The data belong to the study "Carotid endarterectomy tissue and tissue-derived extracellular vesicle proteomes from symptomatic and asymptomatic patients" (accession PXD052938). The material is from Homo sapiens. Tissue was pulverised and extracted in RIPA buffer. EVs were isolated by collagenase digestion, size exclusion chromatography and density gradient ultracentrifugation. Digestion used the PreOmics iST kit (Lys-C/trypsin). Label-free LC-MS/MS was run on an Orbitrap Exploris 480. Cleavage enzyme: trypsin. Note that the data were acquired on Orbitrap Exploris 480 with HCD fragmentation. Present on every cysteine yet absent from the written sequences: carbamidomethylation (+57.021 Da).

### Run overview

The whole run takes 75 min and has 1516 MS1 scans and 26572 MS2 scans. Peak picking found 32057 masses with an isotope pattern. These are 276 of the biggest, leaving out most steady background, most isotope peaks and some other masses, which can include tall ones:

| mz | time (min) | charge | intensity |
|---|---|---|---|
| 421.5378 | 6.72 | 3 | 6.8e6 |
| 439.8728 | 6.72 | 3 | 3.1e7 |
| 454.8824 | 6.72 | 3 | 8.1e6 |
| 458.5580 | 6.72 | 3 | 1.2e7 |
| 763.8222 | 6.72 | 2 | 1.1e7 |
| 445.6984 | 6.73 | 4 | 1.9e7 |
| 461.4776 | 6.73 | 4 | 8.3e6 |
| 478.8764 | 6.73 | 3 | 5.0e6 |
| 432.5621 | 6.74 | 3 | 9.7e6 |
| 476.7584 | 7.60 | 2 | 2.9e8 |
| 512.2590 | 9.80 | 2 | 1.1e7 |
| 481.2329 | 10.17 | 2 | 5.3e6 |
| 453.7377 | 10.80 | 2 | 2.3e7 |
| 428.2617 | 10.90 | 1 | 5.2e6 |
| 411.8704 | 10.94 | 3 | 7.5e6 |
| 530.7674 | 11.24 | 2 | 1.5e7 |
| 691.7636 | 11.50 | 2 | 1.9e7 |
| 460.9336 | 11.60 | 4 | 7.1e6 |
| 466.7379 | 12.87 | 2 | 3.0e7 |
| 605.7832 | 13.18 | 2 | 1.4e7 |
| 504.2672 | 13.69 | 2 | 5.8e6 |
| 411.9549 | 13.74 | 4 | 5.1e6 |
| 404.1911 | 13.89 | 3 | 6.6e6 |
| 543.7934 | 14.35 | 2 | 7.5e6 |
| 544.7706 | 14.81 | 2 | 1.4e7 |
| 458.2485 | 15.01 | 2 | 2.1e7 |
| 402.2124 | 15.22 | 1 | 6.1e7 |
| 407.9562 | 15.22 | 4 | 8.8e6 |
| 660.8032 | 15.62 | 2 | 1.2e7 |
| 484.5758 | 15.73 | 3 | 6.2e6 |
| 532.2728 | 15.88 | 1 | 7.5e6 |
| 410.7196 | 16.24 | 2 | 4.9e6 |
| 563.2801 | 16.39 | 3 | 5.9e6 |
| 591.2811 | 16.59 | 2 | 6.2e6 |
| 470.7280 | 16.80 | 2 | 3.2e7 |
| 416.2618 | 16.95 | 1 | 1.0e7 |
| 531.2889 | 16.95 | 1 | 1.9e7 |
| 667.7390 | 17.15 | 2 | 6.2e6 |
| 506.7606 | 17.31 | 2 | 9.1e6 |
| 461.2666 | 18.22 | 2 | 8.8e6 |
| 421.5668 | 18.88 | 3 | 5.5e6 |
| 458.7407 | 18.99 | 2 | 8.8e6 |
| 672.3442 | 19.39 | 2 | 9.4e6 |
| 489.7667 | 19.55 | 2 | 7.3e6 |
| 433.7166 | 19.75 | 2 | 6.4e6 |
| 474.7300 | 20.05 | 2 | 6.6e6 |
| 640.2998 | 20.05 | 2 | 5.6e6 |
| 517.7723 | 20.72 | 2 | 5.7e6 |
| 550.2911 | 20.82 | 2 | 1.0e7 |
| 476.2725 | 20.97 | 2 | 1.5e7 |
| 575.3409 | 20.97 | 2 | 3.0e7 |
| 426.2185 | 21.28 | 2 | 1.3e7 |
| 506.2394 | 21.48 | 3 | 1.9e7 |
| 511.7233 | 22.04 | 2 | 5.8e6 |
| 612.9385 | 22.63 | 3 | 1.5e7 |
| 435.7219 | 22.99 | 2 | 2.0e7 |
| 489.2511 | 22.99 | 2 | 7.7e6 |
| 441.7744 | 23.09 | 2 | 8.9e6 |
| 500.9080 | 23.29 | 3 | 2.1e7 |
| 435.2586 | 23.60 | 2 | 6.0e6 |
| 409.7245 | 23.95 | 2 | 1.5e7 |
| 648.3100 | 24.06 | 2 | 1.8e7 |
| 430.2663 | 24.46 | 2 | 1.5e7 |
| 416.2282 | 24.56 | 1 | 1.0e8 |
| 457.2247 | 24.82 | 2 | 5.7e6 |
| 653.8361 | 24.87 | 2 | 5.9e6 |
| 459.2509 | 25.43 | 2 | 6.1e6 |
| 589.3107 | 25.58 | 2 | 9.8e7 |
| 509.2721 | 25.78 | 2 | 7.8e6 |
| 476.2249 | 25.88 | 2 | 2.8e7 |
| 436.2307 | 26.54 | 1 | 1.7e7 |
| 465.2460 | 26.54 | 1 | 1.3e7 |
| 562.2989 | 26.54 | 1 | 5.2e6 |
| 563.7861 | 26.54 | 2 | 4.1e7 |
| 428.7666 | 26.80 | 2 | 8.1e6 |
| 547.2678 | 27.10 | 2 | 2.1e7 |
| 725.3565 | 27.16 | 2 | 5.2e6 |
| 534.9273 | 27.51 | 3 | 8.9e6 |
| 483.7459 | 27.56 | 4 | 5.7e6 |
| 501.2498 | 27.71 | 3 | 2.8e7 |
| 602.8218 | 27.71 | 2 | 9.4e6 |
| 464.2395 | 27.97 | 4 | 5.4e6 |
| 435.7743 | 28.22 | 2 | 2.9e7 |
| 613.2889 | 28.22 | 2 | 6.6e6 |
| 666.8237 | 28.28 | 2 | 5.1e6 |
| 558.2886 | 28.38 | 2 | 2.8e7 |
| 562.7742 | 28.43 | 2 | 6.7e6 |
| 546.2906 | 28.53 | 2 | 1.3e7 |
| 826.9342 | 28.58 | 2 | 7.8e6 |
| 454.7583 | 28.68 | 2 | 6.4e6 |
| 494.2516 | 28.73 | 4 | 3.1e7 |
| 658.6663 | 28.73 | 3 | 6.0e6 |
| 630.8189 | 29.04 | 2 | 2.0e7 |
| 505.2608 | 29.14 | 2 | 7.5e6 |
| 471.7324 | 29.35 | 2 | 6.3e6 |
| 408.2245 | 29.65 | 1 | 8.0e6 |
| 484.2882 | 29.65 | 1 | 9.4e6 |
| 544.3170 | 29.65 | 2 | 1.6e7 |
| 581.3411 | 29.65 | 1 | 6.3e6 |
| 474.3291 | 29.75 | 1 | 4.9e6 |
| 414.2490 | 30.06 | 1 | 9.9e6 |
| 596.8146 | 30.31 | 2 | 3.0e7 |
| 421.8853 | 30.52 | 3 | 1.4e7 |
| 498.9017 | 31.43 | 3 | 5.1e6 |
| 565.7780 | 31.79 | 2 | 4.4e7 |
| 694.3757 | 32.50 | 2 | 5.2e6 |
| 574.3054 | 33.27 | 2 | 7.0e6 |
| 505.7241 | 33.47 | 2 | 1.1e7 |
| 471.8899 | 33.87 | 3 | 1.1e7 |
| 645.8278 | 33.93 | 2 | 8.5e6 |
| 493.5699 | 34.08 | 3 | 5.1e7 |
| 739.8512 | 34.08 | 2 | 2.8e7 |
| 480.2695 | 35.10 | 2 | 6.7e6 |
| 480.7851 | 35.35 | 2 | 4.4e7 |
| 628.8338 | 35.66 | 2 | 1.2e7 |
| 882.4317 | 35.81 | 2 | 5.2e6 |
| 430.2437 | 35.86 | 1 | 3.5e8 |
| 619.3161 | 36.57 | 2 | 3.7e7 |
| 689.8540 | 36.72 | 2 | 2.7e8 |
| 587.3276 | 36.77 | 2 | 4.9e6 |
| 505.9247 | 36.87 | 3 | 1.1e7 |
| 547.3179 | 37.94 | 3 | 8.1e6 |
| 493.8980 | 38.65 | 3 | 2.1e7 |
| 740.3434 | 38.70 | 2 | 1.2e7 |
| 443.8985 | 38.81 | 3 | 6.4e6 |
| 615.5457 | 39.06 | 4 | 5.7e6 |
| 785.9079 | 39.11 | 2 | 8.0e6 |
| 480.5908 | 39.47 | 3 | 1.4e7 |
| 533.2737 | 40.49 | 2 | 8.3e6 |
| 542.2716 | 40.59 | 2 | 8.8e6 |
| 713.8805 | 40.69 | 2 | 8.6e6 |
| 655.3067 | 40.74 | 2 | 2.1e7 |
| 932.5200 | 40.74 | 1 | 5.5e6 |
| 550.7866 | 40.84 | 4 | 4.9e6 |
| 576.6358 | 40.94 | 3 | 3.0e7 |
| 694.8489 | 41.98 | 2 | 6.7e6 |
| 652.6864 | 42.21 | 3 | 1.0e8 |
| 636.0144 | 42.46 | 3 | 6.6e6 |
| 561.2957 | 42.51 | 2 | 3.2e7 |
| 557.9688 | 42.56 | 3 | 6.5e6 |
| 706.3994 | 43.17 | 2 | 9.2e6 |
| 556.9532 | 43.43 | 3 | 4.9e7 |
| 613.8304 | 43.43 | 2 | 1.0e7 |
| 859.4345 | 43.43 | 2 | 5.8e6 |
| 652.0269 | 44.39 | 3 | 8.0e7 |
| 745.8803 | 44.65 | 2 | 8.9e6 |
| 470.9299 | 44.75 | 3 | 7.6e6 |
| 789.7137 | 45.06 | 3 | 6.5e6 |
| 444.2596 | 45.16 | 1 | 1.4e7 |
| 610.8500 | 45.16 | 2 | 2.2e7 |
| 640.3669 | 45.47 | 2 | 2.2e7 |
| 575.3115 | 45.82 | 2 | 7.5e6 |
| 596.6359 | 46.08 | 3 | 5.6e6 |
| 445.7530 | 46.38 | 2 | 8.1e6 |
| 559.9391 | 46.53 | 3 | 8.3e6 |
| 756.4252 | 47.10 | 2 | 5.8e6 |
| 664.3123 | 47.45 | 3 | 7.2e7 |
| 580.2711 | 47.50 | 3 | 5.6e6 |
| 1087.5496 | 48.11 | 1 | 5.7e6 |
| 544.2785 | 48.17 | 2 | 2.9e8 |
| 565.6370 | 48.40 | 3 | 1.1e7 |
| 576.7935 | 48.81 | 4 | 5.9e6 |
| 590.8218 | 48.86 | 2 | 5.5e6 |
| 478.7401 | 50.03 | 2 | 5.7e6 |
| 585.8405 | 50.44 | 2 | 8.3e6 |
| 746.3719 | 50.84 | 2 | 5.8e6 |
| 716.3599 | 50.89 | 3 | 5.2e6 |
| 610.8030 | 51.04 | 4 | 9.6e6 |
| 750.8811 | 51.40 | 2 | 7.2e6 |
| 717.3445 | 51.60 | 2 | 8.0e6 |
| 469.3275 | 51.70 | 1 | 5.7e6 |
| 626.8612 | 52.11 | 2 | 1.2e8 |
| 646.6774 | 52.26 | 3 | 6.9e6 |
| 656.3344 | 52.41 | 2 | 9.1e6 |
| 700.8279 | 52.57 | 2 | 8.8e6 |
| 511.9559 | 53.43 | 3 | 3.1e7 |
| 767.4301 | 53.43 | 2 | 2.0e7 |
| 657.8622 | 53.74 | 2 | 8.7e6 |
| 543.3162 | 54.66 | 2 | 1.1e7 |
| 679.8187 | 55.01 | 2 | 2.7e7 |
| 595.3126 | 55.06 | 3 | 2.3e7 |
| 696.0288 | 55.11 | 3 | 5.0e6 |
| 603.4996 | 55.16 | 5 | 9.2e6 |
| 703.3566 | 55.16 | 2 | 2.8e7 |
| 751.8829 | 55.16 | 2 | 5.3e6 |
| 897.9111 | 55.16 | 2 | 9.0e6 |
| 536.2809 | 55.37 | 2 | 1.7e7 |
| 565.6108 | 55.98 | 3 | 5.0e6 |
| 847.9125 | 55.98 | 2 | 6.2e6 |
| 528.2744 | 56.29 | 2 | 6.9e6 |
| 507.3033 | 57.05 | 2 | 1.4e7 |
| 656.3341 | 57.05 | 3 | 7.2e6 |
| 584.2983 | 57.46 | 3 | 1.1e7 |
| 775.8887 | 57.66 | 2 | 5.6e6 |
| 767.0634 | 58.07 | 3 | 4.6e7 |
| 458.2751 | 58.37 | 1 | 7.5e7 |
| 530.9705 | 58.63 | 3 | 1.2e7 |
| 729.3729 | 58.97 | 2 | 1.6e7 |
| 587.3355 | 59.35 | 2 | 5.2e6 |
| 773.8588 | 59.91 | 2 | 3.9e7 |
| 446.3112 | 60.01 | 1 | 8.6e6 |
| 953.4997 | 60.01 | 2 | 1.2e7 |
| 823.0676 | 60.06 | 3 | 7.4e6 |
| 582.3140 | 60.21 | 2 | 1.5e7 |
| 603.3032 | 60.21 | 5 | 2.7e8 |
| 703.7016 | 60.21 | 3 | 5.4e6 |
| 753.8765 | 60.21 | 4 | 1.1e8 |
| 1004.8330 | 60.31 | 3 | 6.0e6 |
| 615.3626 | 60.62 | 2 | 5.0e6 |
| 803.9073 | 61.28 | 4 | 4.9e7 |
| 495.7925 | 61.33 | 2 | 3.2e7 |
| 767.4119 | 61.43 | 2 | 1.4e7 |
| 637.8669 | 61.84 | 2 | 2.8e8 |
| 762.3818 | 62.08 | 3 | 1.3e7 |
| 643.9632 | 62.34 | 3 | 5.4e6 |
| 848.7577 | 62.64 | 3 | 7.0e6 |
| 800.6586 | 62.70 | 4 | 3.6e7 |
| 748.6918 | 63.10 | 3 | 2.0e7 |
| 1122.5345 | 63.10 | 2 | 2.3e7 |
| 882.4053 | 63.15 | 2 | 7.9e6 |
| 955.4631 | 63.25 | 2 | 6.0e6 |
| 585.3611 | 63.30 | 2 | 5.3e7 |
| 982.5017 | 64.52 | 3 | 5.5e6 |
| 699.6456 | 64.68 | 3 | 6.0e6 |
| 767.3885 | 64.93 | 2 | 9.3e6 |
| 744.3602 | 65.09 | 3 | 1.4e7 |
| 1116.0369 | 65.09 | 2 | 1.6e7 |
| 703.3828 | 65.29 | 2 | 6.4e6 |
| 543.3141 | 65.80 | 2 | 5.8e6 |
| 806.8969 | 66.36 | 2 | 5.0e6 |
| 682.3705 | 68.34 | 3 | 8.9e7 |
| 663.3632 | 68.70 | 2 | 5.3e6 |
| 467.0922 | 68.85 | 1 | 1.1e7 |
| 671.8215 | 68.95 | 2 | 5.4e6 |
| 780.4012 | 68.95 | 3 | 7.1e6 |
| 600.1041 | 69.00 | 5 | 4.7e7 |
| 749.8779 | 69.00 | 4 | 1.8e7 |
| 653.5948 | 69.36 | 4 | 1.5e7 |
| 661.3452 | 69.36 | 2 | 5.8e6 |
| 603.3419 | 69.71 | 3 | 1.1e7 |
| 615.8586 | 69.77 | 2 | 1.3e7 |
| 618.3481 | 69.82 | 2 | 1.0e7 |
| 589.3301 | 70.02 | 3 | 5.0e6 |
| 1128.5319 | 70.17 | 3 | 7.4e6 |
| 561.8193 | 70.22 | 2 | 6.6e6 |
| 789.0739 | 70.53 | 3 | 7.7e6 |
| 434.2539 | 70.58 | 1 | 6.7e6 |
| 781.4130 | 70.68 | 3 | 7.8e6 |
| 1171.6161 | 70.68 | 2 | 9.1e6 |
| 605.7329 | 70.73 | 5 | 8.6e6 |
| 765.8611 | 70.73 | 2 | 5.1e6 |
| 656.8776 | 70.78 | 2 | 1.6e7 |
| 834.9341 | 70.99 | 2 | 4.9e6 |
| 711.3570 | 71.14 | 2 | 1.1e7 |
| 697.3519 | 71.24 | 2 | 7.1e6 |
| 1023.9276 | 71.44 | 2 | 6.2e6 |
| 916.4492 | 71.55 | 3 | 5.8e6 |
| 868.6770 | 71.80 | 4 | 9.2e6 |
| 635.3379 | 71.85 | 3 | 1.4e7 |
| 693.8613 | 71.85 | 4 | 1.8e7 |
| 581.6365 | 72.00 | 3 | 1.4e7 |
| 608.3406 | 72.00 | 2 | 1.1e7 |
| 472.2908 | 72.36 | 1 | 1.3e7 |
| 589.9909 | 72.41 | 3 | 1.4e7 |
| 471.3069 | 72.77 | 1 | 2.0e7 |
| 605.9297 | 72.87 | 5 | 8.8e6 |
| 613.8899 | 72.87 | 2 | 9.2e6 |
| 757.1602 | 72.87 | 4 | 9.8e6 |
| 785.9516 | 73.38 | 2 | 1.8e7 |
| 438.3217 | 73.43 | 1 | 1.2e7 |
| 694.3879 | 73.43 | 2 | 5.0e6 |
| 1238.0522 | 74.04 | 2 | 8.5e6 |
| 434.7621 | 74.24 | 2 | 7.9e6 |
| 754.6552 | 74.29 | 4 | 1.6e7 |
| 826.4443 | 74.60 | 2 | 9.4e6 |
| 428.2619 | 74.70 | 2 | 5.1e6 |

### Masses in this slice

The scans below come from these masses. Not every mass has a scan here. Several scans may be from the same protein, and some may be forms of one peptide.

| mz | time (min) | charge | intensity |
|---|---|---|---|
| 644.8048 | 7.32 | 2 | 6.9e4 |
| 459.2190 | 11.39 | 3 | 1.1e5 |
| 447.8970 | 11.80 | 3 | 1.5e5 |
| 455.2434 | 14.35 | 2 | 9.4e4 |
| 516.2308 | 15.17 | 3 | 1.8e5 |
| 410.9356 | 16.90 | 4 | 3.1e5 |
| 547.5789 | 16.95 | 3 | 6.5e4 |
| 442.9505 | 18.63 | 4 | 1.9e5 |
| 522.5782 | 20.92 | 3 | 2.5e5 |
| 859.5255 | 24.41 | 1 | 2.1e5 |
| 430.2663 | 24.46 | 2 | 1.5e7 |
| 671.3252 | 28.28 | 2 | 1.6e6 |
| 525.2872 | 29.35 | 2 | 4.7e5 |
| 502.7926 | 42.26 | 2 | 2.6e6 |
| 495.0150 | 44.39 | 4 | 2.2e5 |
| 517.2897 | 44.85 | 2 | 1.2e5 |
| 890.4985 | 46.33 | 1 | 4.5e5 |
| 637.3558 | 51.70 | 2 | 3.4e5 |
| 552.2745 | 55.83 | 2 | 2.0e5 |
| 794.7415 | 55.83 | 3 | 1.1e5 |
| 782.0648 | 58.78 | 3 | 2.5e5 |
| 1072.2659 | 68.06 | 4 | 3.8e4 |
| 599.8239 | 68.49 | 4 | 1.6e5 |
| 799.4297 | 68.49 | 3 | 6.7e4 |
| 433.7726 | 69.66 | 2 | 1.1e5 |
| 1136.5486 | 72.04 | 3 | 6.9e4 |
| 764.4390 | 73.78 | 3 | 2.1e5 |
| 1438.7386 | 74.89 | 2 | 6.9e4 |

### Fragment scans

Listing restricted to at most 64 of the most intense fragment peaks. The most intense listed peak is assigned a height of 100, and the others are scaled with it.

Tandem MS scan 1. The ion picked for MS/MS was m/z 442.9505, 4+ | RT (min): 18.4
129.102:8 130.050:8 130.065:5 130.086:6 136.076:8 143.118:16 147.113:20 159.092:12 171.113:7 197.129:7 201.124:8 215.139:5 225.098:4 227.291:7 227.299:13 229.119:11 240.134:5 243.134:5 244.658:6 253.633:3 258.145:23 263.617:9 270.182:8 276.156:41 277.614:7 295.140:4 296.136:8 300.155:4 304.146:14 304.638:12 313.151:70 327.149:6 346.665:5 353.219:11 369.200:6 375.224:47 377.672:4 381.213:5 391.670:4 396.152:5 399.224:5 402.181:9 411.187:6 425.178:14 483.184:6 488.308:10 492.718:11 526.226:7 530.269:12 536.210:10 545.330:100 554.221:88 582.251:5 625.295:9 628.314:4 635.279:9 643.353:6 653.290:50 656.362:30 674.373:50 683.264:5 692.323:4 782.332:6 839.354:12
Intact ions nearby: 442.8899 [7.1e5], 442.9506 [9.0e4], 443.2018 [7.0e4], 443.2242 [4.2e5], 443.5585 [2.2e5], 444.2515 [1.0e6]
Likeliest peptide: QIDQNWYEGEHHGR
How sure: fairly high
From: Sorbin and SH3 domain-containing protein 1 (SORBS1, Q9BX66)
What each peak is:
159.092: imm(W)
492.718: y8²⁺
402.181: y7-H2O²⁺
136.076: imm(Y)
411.187: y7²⁺
369.200: y3
582.251: b5-NH3
346.665: y6²⁺
692.323: y6
253.633: y4²⁺

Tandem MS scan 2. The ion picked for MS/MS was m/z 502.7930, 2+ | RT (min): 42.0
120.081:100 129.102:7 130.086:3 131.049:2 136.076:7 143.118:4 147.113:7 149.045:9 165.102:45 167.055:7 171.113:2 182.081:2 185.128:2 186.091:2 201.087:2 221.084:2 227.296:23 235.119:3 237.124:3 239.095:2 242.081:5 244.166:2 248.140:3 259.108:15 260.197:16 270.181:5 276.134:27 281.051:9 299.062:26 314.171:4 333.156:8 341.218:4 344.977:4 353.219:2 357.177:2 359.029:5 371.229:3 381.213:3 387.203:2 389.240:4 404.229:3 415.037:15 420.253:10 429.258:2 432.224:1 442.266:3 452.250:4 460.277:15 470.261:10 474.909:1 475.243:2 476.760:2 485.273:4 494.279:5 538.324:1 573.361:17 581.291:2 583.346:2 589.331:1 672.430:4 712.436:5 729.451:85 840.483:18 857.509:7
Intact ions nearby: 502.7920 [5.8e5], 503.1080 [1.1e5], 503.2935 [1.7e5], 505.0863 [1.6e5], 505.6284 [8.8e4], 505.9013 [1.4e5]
Likeliest peptide: FQGVIAELK
How sure: high
From: Collagen alpha-1(XVIII) chain (COL18A1, P39060)
What each peak is:
120.081: imm(F)
729.451: y7
276.134: b2
840.483: y8-NH3
573.361: y5
260.197: y2
259.108: b2-NH3
460.277: y4
420.253: y8-H2O²⁺
333.156: b3
147.113: y1
857.509: y8
129.102: y1-H2O
270.181: int GVI
494.279: prec-NH3²⁺
314.171: int IAE
389.240: y3
341.218: int GVIA
672.430: y6
130.086: y1-NH3
442.266: y4-H2O
371.229: y3-H2O
404.229: a4
248.140: a2
201.087: int AE
429.258: y8²⁺
185.128: int IA
432.224: b4

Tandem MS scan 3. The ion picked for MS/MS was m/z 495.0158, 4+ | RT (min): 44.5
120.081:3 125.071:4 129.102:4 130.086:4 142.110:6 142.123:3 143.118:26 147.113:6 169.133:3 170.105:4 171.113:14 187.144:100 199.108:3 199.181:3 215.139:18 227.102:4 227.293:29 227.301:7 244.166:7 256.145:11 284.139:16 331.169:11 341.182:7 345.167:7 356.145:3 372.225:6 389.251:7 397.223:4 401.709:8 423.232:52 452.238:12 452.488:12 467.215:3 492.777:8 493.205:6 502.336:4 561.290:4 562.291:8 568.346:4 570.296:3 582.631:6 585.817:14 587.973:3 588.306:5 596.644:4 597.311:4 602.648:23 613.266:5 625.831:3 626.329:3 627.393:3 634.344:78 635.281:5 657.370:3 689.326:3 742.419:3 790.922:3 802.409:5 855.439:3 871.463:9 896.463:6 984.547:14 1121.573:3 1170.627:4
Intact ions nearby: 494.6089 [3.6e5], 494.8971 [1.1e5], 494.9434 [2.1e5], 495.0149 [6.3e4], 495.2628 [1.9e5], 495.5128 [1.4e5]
Likeliest peptide: none found

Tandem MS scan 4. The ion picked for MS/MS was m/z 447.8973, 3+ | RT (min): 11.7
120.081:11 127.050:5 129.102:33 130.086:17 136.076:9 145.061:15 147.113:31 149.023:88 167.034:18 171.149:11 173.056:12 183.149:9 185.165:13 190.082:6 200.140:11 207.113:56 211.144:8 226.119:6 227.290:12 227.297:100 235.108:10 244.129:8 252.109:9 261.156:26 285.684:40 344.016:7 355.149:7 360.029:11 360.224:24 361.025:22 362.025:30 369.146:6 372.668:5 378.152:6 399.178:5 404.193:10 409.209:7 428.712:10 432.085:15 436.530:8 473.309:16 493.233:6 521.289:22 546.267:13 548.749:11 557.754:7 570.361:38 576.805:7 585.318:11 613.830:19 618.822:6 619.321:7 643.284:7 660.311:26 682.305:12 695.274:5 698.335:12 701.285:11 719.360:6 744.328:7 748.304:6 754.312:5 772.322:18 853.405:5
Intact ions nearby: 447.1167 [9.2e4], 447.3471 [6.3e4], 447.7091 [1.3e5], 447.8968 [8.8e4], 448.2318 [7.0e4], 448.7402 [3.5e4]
Likeliest peptide: DGQERDAPIVNK
How sure: high
From: Fibronectin (FN1, P02751)
What each peak is:
285.684: y5²⁺
570.361: y5
129.102: y1-H2O
147.113: y1
261.156: y2
360.224: y3
521.289: y9²⁺
613.830: y11²⁺
772.322: b7
130.086: y1-NH3
473.309: y4
145.061: a2
173.056: b2
701.285: b6
585.318: y10²⁺
244.129: y2-NH3
744.328: a7
576.805: y10-NH3²⁺
378.152: b7-NH3²⁺
754.312: b7-H2O

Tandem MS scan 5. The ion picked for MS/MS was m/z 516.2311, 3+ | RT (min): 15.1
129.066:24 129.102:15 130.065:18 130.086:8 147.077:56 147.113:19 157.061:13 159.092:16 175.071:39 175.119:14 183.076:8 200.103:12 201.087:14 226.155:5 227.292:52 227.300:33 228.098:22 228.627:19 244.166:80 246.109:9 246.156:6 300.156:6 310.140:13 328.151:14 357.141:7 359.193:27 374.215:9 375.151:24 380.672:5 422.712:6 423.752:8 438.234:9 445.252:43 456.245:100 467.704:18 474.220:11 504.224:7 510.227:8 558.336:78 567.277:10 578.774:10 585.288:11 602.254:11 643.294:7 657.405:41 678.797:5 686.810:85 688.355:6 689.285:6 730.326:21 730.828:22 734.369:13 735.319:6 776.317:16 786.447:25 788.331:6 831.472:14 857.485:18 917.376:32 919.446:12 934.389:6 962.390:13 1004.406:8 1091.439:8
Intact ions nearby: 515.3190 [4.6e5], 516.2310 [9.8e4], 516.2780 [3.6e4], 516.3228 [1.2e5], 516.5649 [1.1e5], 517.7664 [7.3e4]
Likeliest peptide: SSSERNDWEPPDK
How sure: fairly high
From: Sorbin and SH3 domain-containing protein 1 (SORBS1, Q9BX66)
What each peak is:
456.245: y4
686.810: y11²⁺
147.077: a2
175.071: b2
359.193: y3
730.828: y12²⁺ iso1
730.326: y12²⁺
147.113: y1
228.627: y4²⁺
159.092: imm(W)
776.317: b7
129.102: y1-H2O
157.061: b2-H2O
962.390: b8
310.140: int PPD
585.288: y5
567.277: y5-H2O
578.774: y9²⁺
438.234: y4-H2O
130.086: y1-NH3
510.227: prec-H2O³⁺
1091.439: b9
643.294: y10²⁺
Looks chimeric with: SSAEVIAQAR, 2+, precursor 516.28. Ions: y1 175.119, b3 246.109, y2 246.156, y3 374.215, b4 375.151, y4 445.252, b5 474.220, y5 558.336, y6 657.405, y7 786.447, y8 857.485

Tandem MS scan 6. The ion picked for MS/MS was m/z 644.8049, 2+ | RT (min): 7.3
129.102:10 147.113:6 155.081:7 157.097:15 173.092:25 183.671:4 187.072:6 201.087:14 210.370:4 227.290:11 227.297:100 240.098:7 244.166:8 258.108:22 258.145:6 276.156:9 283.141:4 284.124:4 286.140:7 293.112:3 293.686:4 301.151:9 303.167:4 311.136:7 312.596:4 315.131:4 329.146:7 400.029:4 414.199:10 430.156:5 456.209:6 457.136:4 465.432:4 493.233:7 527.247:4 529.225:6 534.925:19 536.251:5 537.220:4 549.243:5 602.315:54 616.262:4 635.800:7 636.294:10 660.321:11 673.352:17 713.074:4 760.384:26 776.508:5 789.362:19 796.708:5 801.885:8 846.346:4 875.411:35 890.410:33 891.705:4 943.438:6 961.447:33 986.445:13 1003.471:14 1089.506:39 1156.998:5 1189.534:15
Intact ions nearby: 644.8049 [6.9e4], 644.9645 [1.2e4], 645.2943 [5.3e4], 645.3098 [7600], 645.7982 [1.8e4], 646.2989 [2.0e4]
Likeliest peptide: VGEQDSAPTQEK
How sure: high
From: Sorbin and SH3 domain-containing protein 1 (SORBS1, Q9BX66)
What each peak is:
602.315: y5
875.411: y8
760.384: y7
673.352: y6
157.097: b2
1189.534: y11
1003.471: y9
986.445: y9-NH3
636.294: prec-NH3²⁺
414.199: b4
129.102: a2
276.156: y2
493.233: y9-H2O²⁺
286.140: b3
635.800: prec-H2O²⁺
258.145: a3
529.225: b5
147.113: y1
456.209: int PTQE
430.156: int GEQD
315.131: int GEQ
616.262: b6

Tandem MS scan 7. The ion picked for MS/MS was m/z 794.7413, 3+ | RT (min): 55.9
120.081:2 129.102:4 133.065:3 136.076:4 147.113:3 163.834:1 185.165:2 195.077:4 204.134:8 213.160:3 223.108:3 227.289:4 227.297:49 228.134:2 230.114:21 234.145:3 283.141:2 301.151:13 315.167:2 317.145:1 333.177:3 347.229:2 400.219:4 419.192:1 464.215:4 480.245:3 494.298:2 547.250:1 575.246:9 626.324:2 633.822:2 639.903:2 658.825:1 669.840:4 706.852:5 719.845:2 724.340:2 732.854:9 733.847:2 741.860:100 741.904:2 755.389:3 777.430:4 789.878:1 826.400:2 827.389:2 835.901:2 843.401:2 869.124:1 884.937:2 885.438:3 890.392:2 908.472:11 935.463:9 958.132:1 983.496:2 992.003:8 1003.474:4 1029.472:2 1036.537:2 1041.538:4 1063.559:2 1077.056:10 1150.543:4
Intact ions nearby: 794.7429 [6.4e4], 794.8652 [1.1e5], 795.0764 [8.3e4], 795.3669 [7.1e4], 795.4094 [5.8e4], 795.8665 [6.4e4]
Likeliest peptide: TQAVLTVQEPHDGTQPWFISK
How sure: high
From: Myosin light chain kinase, smooth muscle (MYLK, Q15746)
What each peak is:
230.114: b2
301.151: b3
1077.056: y19²⁺
935.463: y16²⁺
992.003: y17²⁺
706.852: y12²⁺
1041.538: y18²⁺
129.102: y1-H2O
777.430: y6
400.219: b4
234.145: y2
885.438: y15²⁺ iso1
147.113: y1
347.229: y3
884.937: y15²⁺
494.298: y4
283.141: b3-H2O
826.400: y14-H2O²⁺
120.081: imm(F)
983.496: y17-NH3²⁺
1063.559: y9

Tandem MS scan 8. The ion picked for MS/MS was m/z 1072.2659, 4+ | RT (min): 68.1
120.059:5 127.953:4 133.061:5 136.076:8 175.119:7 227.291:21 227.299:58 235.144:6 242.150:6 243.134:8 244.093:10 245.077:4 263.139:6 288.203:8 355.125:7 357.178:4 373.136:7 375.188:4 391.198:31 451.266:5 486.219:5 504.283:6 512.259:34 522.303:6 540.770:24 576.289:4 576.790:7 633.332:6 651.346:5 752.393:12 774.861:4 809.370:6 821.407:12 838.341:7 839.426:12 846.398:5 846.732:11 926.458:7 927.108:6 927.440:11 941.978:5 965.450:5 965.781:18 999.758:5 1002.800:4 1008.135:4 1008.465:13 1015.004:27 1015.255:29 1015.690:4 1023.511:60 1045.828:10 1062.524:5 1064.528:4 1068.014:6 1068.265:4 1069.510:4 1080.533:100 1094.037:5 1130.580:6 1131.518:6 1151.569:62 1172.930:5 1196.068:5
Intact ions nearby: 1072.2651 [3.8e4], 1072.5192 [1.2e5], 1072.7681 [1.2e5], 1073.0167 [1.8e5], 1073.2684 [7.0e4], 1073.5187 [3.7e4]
Likeliest peptide: VYQDM[Oxidation]GQPLSHYLVSSSHNTYLLEDQLAGPSSTEAYIR
How sure: high
From: 1-phosphatidylinositol 4,5-bisphosphate phosphodiesterase delta-1 (PLCD1, P51178)
What each peak is:
1080.533: y10
1151.569: y11
1023.511: y9
512.259: y9²⁺
391.198: b3
540.770: y10²⁺
752.393: y6
839.426: y7
927.440: b24³⁺ iso1
846.732: b22³⁺ iso1
1045.828: b27³⁺
244.093: int QD
288.203: y2
136.076: imm(Y)
243.134: int LE
838.341: b7
373.136: int EDQ
175.119: y1
926.458: y8
355.125: int EDQ-H2O
1068.014: prec-NH3⁴⁺
522.303: y4
633.332: y5-H2O
235.144: a2
927.108: b24³⁺
263.139: b2
242.150: int QL
451.266: y3
965.450: b25³⁺
651.346: y5
846.398: b22³⁺
486.219: int LEDQ
1062.524: y10-H2O
245.077: int ED
1068.265: prec-NH3⁴⁺ iso1
1069.510: b28³⁺
357.178: int DQL
576.289: y11²⁺
1008.135: b26³⁺
774.861: b13²⁺

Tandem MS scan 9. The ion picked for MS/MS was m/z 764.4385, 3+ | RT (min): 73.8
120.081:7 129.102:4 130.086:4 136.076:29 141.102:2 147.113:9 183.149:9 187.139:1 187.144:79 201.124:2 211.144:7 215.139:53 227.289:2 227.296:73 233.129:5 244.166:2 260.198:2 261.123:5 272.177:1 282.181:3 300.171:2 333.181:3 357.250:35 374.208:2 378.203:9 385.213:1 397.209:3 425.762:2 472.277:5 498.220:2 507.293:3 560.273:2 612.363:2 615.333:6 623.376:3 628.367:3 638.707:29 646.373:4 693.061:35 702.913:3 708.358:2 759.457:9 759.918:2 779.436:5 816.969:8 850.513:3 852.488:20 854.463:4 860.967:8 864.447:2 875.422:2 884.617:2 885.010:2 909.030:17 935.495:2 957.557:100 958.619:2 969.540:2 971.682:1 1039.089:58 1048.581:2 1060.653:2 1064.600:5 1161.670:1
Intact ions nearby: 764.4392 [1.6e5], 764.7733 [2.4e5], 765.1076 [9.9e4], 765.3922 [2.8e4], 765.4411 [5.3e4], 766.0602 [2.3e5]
Likeliest peptide: TIYPLADLLARPLPEGVDPLK
How sure: high
From: Supervillin (SVIL, O95425)
What each peak is:
957.557: y18²⁺
187.144: a2
1039.089: y19²⁺
215.139: b2
357.250: y3
693.061: y19³⁺
136.076: imm(Y)
638.707: y18³⁺
852.488: y16²⁺
909.030: y17²⁺
183.149: int PL-CO
759.457: y14²⁺
147.113: y1
378.203: b3
816.969: y15²⁺
211.144: int PL
261.123: int YP
233.129: int YP-CO
1064.600: y10
472.277: y4
646.373: y12²⁺
129.102: y1-H2O
130.086: y1-NH3
854.463: y8
628.367: y6
282.181: int PLA
397.209: int PLAD
702.913: y13²⁺
623.376: int PLADLL
374.208: int IYP
260.198: y2
498.220: int PEGVD

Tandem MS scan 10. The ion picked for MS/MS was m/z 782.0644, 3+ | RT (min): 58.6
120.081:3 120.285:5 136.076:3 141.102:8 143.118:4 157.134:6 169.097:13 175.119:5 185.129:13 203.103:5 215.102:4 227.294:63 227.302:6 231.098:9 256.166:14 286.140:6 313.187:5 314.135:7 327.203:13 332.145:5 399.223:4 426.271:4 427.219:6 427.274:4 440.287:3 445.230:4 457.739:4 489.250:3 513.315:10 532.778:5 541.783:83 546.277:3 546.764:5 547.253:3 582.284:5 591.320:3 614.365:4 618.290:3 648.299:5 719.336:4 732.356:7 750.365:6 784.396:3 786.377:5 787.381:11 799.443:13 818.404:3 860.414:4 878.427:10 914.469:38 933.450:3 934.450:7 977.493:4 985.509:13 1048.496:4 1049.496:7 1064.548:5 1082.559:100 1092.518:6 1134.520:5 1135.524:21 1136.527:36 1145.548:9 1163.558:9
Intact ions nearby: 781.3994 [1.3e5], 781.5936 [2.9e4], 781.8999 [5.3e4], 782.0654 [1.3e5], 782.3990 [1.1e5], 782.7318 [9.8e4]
Likeliest peptide: TETITGFQVDAVPAN[Deamidated]GQTPIQR
How sure: high
From: Fibronectin (FN1, P02751)
What each peak is:
1082.559: y10
541.783: y10²⁺
914.469: y8
799.443: y7
169.097: int PA
985.509: y9
513.315: y4
878.427: b8
231.098: b2
1163.558: b11
1145.548: b11-H2O
141.102: int PA-CO
732.356: b7-H2O
314.135: b3-H2O
427.219: b4-H2O
286.140: int VDA
1092.518: b10
750.365: b7
203.103: a2
1064.548: y10-H2O
532.778: y10-H2O²⁺
332.145: b3
175.119: y1
457.739: y8²⁺
215.102: int VD
977.493: b9
614.365: y5
860.414: b8-H2O
445.230: b4
546.277: b5
120.081: imm(F)
591.320: y11²⁺

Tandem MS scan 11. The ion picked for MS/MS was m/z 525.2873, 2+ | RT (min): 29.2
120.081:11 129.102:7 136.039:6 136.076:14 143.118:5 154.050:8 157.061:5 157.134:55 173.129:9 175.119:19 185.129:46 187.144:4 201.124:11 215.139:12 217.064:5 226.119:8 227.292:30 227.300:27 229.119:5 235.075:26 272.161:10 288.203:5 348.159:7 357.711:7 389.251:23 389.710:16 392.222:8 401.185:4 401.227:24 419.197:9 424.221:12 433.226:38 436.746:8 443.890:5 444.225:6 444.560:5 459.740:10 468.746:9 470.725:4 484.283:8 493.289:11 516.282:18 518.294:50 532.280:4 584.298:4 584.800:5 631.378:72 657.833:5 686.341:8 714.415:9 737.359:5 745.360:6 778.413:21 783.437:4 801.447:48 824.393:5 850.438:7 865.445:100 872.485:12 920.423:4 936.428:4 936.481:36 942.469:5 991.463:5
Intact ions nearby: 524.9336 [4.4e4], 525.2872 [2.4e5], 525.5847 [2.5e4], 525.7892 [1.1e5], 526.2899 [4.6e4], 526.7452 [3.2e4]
Likeliest peptide: LASM[Oxidation]LETLR
How sure: high
From: Caveolae-associated protein 3 (CAVIN3, Q969G5)
What each peak is:
865.445: y7
631.378: y5
157.134: a2
518.294: y4
801.447: y7-CH4SO
185.129: b2
433.226: y7²⁺
936.481: y8
235.075: int SM[Oxidation]
401.227: y7-CH4SO²⁺
389.251: y3
778.413: y6
175.119: y1
516.282: prec-H2O²⁺
389.710: y6²⁺
872.485: y8-CH4SO
424.221: y7-H2O²⁺
215.139: int TL
493.289: prec-CH4SO²⁺
459.740: y8-H2O²⁺
272.161: b3
714.415: y6-CH4SO
419.197: b4
468.746: y8²⁺
436.746: y8-CH4SO²⁺
348.159: int SM[Oxidation]L
357.711: y6-CH4SO²⁺
217.064: int SM[Oxidation]-H2O
288.203: y2
401.185: b4-H2O
187.144: int TL-CO
532.280: b5

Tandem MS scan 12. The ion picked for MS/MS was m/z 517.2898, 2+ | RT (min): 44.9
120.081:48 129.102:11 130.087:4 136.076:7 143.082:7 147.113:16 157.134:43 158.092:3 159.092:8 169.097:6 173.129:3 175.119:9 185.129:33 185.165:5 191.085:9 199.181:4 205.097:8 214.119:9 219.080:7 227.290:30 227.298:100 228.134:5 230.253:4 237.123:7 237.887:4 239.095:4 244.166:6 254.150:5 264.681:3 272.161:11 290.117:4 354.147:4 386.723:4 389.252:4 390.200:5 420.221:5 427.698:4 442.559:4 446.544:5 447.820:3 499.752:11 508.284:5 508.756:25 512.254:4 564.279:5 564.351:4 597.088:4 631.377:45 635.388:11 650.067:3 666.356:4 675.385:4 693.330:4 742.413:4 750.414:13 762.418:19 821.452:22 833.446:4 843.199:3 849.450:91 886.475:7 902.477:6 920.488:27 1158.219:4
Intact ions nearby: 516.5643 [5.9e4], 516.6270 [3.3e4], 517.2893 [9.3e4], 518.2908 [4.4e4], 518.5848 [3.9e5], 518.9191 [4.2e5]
Relative to scan 11, the neutral mass is about 15.99 Da lighter. The peaks in common include that scan's b2, b3, y1, y3 and y5. Moved by the same mass: that scan's y6 to 762.418, y7 to 849.450, y8 to 920.488.
Likeliest peptide: LASMLETLR
How sure: high
From: Caveolae-associated protein 3 (CAVIN3, Q969G5)
What each peak is:
849.450: y7
631.377: y5
157.134: a2
185.129: b2
920.488: y8
762.418: y6
272.161: b3
175.119: y1
902.477: y8-H2O
244.166: a3
508.284: prec-H2O²⁺
254.150: b3-H2O
389.252: y3
290.117: int ASM
158.092: y1-NH3
Looks chimeric with: GGVADALLYR, 2+, precursor 517.79. Ions: b3 214.119, y4 564.351, y5 635.388, y6 750.414, y7 821.452

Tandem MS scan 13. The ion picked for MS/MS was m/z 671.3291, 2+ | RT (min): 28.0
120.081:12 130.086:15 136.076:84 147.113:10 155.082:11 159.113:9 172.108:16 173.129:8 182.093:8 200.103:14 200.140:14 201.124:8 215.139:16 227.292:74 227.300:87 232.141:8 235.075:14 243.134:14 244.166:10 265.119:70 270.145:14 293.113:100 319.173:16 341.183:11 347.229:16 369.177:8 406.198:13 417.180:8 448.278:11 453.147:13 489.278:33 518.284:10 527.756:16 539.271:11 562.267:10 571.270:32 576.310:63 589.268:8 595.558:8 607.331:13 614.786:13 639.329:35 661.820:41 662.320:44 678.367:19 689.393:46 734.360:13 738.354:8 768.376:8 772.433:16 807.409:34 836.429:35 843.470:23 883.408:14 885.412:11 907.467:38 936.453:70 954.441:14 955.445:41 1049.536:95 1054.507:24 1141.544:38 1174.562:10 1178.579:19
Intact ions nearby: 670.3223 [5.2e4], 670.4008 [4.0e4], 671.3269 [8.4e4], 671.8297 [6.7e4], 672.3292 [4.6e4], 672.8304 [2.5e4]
Likeliest peptide: LSSMAM[Dioxidation]ISGLSGR
How sure: low
Other contenders: LSSM[Dioxidation]AMISGLSGR (very low)
From: Myosin light chain kinase, smooth muscle (MYLK, Q15746)
What each peak is (best match):
576.310: y6
689.393: y7
662.320: prec-H2O²⁺
1141.544: y11
489.278: y5
571.270: y11²⁺
1054.507: y10
319.173: y3
527.756: y10²⁺
270.145: b3-H2O
614.786: y12²⁺
453.147: int SMAM[Dioxidation]
562.267: y11-H2O²⁺
201.124: b2
173.129: a2
232.141: y2

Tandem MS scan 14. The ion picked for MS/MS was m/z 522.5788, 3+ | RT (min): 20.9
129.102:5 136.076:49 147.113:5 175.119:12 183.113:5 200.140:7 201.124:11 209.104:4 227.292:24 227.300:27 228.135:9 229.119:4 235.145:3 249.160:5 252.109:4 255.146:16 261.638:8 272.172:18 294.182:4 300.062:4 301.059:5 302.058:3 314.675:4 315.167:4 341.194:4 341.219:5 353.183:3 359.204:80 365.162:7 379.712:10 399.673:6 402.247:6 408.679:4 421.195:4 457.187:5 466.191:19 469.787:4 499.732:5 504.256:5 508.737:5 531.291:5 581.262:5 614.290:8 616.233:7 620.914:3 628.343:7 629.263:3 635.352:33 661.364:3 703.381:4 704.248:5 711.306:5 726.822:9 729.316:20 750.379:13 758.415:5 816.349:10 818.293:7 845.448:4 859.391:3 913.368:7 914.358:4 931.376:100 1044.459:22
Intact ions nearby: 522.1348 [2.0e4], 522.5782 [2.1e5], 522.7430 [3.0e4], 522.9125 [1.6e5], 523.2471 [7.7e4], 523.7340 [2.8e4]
Likeliest peptide: LNRDDDSDLYSPR
How sure: high
From: a variant or close relative of Sorbin and SH3 domain-containing protein 1 (SORBS1, Q9BX66)
What each peak is:
931.376: b8
359.204: y3
136.076: imm(Y)
635.352: y5
1044.459: b9
729.316: b6
466.191: b8²⁺
272.172: y2
255.146: y2-NH3
750.379: y6
175.119: y1
201.124: int DL-CO
816.349: b7
228.135: b2
726.822: y12²⁺
261.638: y4²⁺
614.290: b5
913.368: b8-H2O
200.140: a2
365.162: b6²⁺
399.673: b7-H2O²⁺
504.256: y4-H2O
457.187: b8-H2O²⁺
711.306: b6-H2O
914.358: b8-NH3
341.194: y3-H2O
408.679: b7²⁺
229.119: int DL

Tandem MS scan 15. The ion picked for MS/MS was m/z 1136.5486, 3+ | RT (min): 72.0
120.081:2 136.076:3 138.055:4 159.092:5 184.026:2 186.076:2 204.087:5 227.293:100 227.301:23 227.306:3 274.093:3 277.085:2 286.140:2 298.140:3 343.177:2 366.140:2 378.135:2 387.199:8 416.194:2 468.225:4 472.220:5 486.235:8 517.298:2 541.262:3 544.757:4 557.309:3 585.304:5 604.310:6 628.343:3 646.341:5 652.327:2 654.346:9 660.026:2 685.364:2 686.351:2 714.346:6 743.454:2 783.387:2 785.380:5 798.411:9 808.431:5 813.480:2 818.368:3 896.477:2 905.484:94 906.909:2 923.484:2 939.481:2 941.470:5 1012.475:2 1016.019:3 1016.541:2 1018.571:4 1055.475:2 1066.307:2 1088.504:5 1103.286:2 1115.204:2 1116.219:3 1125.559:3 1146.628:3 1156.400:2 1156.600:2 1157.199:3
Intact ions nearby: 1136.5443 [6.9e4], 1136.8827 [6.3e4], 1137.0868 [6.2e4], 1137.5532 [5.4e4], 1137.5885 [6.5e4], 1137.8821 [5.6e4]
Likeliest peptide: AERDELAGVM[Oxidation]IFSTM[Oxidation]EPEAPDLDLVEIEQK
How sure: fairly high
From: Sorting nexin-9 (SNX9, Q9Y5X1)
What each peak is:
798.411: y14²⁺
714.346: b6
785.380: b7
472.220: b4
941.470: b9
646.341: y5
1088.504: b10
544.757: b10²⁺
1055.475: b19²⁺
686.351: a6
906.909: b16²⁺
517.298: y4
685.364: y12²⁺
120.081: imm(F)

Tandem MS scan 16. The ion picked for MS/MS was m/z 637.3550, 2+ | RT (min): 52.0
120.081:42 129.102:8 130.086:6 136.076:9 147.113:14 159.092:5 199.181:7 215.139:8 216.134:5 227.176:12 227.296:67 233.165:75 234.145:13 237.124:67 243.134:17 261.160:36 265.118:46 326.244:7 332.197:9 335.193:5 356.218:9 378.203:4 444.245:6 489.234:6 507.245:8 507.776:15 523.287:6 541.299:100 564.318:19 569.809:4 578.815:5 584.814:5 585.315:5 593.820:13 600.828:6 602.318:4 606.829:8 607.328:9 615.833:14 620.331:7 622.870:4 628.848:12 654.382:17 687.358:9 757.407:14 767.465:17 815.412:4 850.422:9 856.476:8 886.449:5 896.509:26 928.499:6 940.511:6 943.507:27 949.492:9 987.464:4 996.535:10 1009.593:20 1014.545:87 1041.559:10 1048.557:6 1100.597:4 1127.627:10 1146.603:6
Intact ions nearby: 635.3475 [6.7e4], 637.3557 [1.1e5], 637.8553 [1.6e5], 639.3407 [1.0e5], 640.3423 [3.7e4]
Likeliest peptide: TYIELLPPAEK
How sure: high
From: Sorbin and SH3 domain-containing protein 1 (SORBS1, Q9BX66)
What each peak is:
541.299: y5
237.124: a2
265.118: b2
896.509: y8
1009.593: y9
654.382: y6
767.465: y7
147.113: y1
628.848: prec-NH3²⁺
356.218: int IEL
136.076: imm(Y)
507.245: b4
129.102: y1-H2O
620.331: b5
130.086: y1-NH3
444.245: y4
523.287: y5-H2O
489.234: b4-H2O
602.318: b5-H2O
378.203: b3

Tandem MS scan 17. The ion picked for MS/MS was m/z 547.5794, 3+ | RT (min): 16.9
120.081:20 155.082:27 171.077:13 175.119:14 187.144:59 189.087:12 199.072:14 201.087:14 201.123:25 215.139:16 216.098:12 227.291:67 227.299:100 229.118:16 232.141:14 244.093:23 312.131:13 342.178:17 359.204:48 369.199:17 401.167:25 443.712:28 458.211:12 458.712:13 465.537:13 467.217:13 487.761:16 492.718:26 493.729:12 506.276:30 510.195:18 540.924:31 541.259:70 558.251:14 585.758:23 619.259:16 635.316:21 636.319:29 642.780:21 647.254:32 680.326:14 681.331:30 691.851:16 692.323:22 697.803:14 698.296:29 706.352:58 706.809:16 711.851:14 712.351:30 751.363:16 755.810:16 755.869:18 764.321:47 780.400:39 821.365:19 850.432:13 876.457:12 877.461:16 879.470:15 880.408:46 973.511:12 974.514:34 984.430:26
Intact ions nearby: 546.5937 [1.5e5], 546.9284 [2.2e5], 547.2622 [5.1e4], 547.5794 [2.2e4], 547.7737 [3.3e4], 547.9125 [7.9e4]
Compared with scan 1, this peptide measures about 128.06 Da lighter. Recurring here: scan 1's y3, y6 and y8²⁺.
Likeliest peptide: IDQNWYEGEHHGR
How sure: high
From: Sorbin and SH3 domain-containing protein 1 (SORBS1, Q9BX66) (or a close relative)
What each peak is:
764.321: y12²⁺
698.296: y11-NH3²⁺
492.718: y8²⁺
984.430: y8
201.123: a2
585.758: y9²⁺
692.323: y6
642.780: y10²⁺
821.365: y7
369.199: y3
229.118: b2
706.809: y11²⁺
755.810: y12-NH3²⁺
232.141: y2
175.119: y1
697.803: y11-H2O²⁺
Looks chimeric with: ESSSHHPGIAEFPSR, 3+, precursor 546.59. Ions: y3 359.204, y4 506.276, y5 635.316, y6 706.352, y8 876.457, y9 973.511

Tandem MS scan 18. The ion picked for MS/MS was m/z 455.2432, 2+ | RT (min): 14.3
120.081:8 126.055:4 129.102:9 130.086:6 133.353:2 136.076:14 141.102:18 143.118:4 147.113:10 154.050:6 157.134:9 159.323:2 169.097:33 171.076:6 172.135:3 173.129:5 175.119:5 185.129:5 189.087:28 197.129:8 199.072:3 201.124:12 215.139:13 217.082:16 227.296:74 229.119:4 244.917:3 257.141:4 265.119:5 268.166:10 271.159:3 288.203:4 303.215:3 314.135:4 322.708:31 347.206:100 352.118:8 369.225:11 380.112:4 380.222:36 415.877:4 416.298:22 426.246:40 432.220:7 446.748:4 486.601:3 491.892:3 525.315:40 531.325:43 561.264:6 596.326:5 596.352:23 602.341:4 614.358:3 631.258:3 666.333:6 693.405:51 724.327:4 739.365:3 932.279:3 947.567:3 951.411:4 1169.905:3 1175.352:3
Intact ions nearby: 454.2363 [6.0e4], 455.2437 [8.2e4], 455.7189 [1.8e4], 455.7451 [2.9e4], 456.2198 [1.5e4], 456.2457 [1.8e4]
Likeliest peptide: SEPAVGPPR
How sure: high
From: Sorbin and SH3 domain-containing protein 2 (SORBS2, O94875)
What each peak is:
347.206: y7²⁺
693.405: y7
525.315: y5
426.246: y4
189.087: a2
596.352: y6
217.082: b2
369.225: y3
268.166: int PAV
175.119: y1
314.135: b3
199.072: b2-H2O

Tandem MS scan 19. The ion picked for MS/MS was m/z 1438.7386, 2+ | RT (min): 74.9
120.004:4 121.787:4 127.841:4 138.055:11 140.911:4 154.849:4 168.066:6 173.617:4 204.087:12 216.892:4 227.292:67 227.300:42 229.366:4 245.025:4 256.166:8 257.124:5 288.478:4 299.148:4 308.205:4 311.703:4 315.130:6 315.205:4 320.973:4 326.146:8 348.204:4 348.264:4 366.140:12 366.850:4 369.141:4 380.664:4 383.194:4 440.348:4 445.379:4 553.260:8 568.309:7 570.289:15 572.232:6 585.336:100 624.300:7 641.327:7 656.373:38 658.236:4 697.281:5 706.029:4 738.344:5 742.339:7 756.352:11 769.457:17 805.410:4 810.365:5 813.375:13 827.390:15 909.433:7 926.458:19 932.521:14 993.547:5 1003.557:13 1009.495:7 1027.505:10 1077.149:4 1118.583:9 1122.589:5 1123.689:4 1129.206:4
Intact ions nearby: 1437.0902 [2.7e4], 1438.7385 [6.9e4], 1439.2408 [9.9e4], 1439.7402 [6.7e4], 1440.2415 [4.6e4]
Likeliest peptide: AIAANEADAVTLDAGLVYDAYLAPNNLK
How sure: fairly high
From: Serotransferrin (TF, P02787)
What each peak is:
585.336: y5
656.373: y6
926.458: b10
769.457: y7
827.390: b9
570.289: b6
932.521: y8
1003.557: y9
756.352: b8
1027.505: b11
1118.583: y10
553.260: b6-NH3
256.166: b3
326.146: int PNN
909.433: b10-NH3
1009.495: b11-H2O
641.327: b7
624.300: b7-NH3
568.309: y5-NH3
315.130: int ANE
1122.589: b12-H2O
257.124: int AAN
810.365: b9-NH3
738.344: b8-H2O

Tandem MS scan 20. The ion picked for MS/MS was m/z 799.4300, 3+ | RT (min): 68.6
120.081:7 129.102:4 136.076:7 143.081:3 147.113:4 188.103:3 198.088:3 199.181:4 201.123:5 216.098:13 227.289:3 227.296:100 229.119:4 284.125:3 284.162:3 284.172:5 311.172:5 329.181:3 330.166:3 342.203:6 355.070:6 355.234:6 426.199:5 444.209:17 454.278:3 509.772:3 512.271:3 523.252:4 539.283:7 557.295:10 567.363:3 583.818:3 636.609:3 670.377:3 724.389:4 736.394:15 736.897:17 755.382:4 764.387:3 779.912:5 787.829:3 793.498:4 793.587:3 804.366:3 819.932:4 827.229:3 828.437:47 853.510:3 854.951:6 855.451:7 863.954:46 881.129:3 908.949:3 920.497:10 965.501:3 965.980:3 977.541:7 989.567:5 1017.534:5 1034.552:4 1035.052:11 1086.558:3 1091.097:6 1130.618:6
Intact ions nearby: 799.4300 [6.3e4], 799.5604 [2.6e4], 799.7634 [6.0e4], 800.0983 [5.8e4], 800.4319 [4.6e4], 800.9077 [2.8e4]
Likeliest peptide: NTLDLIAPSPADAQHWVLGLHK
How sure: high
From: 1-phosphatidylinositol 4,5-bisphosphate phosphodiesterase delta-1 (PLCD1, P51178)
What each peak is:
828.437: y15²⁺
863.954: y16²⁺
444.209: b4
736.897: y13²⁺ iso1
736.394: y13²⁺
216.098: b2
557.295: b5
920.497: y17²⁺
855.451: y16-H2O²⁺ iso1
539.283: b5-H2O
342.203: int LDL
854.951: y16-H2O²⁺
1091.097: y20²⁺
426.199: b4-H2O
311.172: b3-H2O
284.172: y2
201.123: int LD-CO
989.567: y8
779.912: y14²⁺
129.102: y1-H2O
724.389: b7-NH3
147.113: y1
1034.552: y19²⁺
229.119: int LD
188.103: a2
454.278: y4
670.377: b6
198.088: b2-H2O
567.363: y5
330.166: int TLD
329.181: b3
284.125: int PAD

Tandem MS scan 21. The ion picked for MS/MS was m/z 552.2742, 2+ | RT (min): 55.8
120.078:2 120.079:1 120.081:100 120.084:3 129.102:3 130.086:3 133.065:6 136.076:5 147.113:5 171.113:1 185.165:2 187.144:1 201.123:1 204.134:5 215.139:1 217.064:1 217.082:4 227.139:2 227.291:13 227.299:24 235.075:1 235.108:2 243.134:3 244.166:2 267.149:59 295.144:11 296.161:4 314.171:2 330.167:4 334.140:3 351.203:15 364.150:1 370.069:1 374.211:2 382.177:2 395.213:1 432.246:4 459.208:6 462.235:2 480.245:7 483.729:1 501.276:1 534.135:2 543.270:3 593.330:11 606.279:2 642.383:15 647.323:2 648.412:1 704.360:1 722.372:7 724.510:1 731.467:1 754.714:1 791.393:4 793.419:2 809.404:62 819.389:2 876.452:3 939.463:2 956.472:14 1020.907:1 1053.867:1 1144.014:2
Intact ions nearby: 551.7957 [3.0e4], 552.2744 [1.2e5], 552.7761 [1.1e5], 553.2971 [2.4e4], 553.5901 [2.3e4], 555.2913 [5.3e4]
Likeliest peptide: FFSELEFGK
How sure: high
From: Sorbin and SH3 domain-containing protein 1 (SORBS1, Q9BX66)
What each peak is:
120.081: imm(F)
809.404: y7
267.149: a2
351.203: y3
956.472: y8
295.144: b2
593.330: y5
722.372: y6
480.245: y4
459.208: int SELE
204.134: y2
147.113: y1
217.082: int SE
330.167: int SEL
791.393: y7-H2O
130.086: y1-NH3
543.270: prec-H2O²⁺
129.102: y1-H2O
243.134: int EL
334.140: int EFG
235.108: int FS
462.235: y4-H2O
382.177: b3
215.139: int EL-CO
704.360: y6-H2O
364.150: int FSE

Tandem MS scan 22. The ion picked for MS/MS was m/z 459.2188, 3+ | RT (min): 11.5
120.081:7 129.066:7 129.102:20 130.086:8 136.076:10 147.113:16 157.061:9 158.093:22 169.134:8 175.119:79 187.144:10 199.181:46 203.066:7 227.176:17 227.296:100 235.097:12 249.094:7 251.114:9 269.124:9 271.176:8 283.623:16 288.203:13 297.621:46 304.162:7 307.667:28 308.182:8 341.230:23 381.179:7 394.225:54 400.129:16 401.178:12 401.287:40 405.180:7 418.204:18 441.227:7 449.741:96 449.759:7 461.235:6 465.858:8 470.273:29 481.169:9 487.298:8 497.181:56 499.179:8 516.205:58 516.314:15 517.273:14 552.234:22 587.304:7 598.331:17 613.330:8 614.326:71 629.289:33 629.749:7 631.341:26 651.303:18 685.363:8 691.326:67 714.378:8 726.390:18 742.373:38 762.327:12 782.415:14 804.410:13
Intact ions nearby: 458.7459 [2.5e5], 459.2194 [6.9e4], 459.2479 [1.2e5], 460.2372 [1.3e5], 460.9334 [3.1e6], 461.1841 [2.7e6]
Likeliest peptide: HM[Oxidation]DPPPAPVQDR
How sure: high
From: Microtubule-associated protein 1B (MAP1B, P46821)
What each peak is:
175.119: y1
614.326: y5
497.181: b4
297.621: b5²⁺
307.667: y5²⁺
158.093: y1-NH3
418.204: y3
400.129: b3
782.415: y7
517.273: y4
762.327: b7
401.178: y3-NH3
685.363: y6
249.094: b4²⁺

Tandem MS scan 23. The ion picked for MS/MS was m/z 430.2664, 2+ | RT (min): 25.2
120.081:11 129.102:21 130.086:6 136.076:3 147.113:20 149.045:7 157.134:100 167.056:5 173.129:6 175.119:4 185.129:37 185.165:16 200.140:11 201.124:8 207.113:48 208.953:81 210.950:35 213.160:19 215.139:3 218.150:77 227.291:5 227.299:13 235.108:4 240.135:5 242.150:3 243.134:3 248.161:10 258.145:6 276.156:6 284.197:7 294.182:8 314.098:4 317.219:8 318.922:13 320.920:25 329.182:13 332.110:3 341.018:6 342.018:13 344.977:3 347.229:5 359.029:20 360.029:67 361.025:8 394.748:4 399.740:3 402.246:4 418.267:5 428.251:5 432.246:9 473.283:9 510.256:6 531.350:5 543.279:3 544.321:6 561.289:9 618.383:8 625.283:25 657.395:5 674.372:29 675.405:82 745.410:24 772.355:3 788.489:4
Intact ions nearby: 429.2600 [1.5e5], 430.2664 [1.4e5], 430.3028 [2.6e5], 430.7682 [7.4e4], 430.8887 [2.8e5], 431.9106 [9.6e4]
Likeliest peptide: AKEVTIAK
How sure: fairly high
From: Histone-lysine N-methyltransferase EHMT1 (EHMT1, Q9H9B1)
What each peak is:
218.150: y2
129.102: y1-H2O
147.113: y1
329.182: b3
200.140: b2
201.124: y2-NH3
130.086: y1-NH3
531.350: y5
428.251: b4
788.489: y7
394.748: y7²⁺

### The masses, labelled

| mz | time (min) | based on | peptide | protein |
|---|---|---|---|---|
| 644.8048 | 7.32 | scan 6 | VGEQDSAPTQEK | SORBS1 |
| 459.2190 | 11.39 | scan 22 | HM[Oxidation]DPPPAPVQDR | MAP1B |
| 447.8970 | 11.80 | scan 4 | DGQERDAPIVNK | FN1 |
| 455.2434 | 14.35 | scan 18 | SEPAVGPPR | SORBS2 |
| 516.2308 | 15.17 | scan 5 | SSSERNDWEPPDK | SORBS1 |
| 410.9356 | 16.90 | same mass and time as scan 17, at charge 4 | IDQNWYEGEHHGR | SORBS1 (or a close relative) |
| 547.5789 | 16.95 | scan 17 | IDQNWYEGEHHGR | SORBS1 (or a close relative) |
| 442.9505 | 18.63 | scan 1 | QIDQNWYEGEHHGR | SORBS1 |
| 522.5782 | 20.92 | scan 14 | LNRDDDSDLYSPR | a variant or close relative of SORBS1 |
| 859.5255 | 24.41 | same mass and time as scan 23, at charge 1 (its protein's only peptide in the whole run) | AKEVTIAK | EHMT1 (rests on one peptide) |
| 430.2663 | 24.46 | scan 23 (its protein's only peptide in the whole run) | AKEVTIAK | EHMT1 (rests on one peptide) |
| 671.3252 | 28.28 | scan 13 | LSSMAM[Dioxidation]ISGLSGR (site uncertain) | MYLK |
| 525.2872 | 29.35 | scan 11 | LASM[Oxidation]LETLR | CAVIN3 |
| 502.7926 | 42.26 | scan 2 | FQGVIAELK | COL18A1 |
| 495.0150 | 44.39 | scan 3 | unassigned | - |
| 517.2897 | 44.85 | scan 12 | LASMLETLR | CAVIN3 |
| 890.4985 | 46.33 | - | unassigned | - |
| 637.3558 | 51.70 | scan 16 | TYIELLPPAEK | SORBS1 |
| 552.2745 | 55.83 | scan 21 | FFSELEFGK | SORBS1 |
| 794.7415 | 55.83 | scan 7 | TQAVLTVQEPHDGTQPWFISK | MYLK |
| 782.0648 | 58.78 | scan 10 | TETITGFQVDAVPAN[Deamidated]GQTPIQR | FN1 |
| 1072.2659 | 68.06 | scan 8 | VYQDM[Oxidation]GQPLSHYLVSSSHNTYLLEDQLAGPSSTEAYIR | PLCD1 |
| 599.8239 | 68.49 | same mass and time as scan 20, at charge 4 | NTLDLIAPSPADAQHWVLGLHK | PLCD1 |
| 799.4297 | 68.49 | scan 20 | NTLDLIAPSPADAQHWVLGLHK | PLCD1 |
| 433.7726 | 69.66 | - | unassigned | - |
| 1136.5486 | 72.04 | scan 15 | AERDELAGVM[Oxidation]IFSTM[Oxidation]EPEAPDLDLVEIEQK | SNX9 |
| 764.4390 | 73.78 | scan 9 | TIYPLADLLARPLPEGVDPLK | SVIL |
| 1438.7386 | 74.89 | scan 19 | AIAANEADAVTLDAGLVYDAYLAPNNLK | TF |

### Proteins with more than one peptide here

- Scans 1, 5, 6, 14, 16, 17 and 21: 7 peptides of Sorbin and SH3 domain-containing protein 1 (SORBS1, Q9BX66) or of its close relatives.
- Scans 4 and 10: 2 peptides of Fibronectin (FN1, P02751). These scans cover residues 1158-1169 and 1929-1950 of its 2477 residues.
- Scans 7 and 13: 2 peptides of Myosin light chain kinase, smooth muscle (MYLK, Q15746). These scans cover residues 706-726 and 1758-1770 of its 1914 residues.
- Scans 8 and 20: 2 peptides of 1-phosphatidylinositol 4,5-bisphosphate phosphodiesterase delta-1 (PLCD1, P51178). These scans cover residues 106-127 and 294-331 of its 756 residues.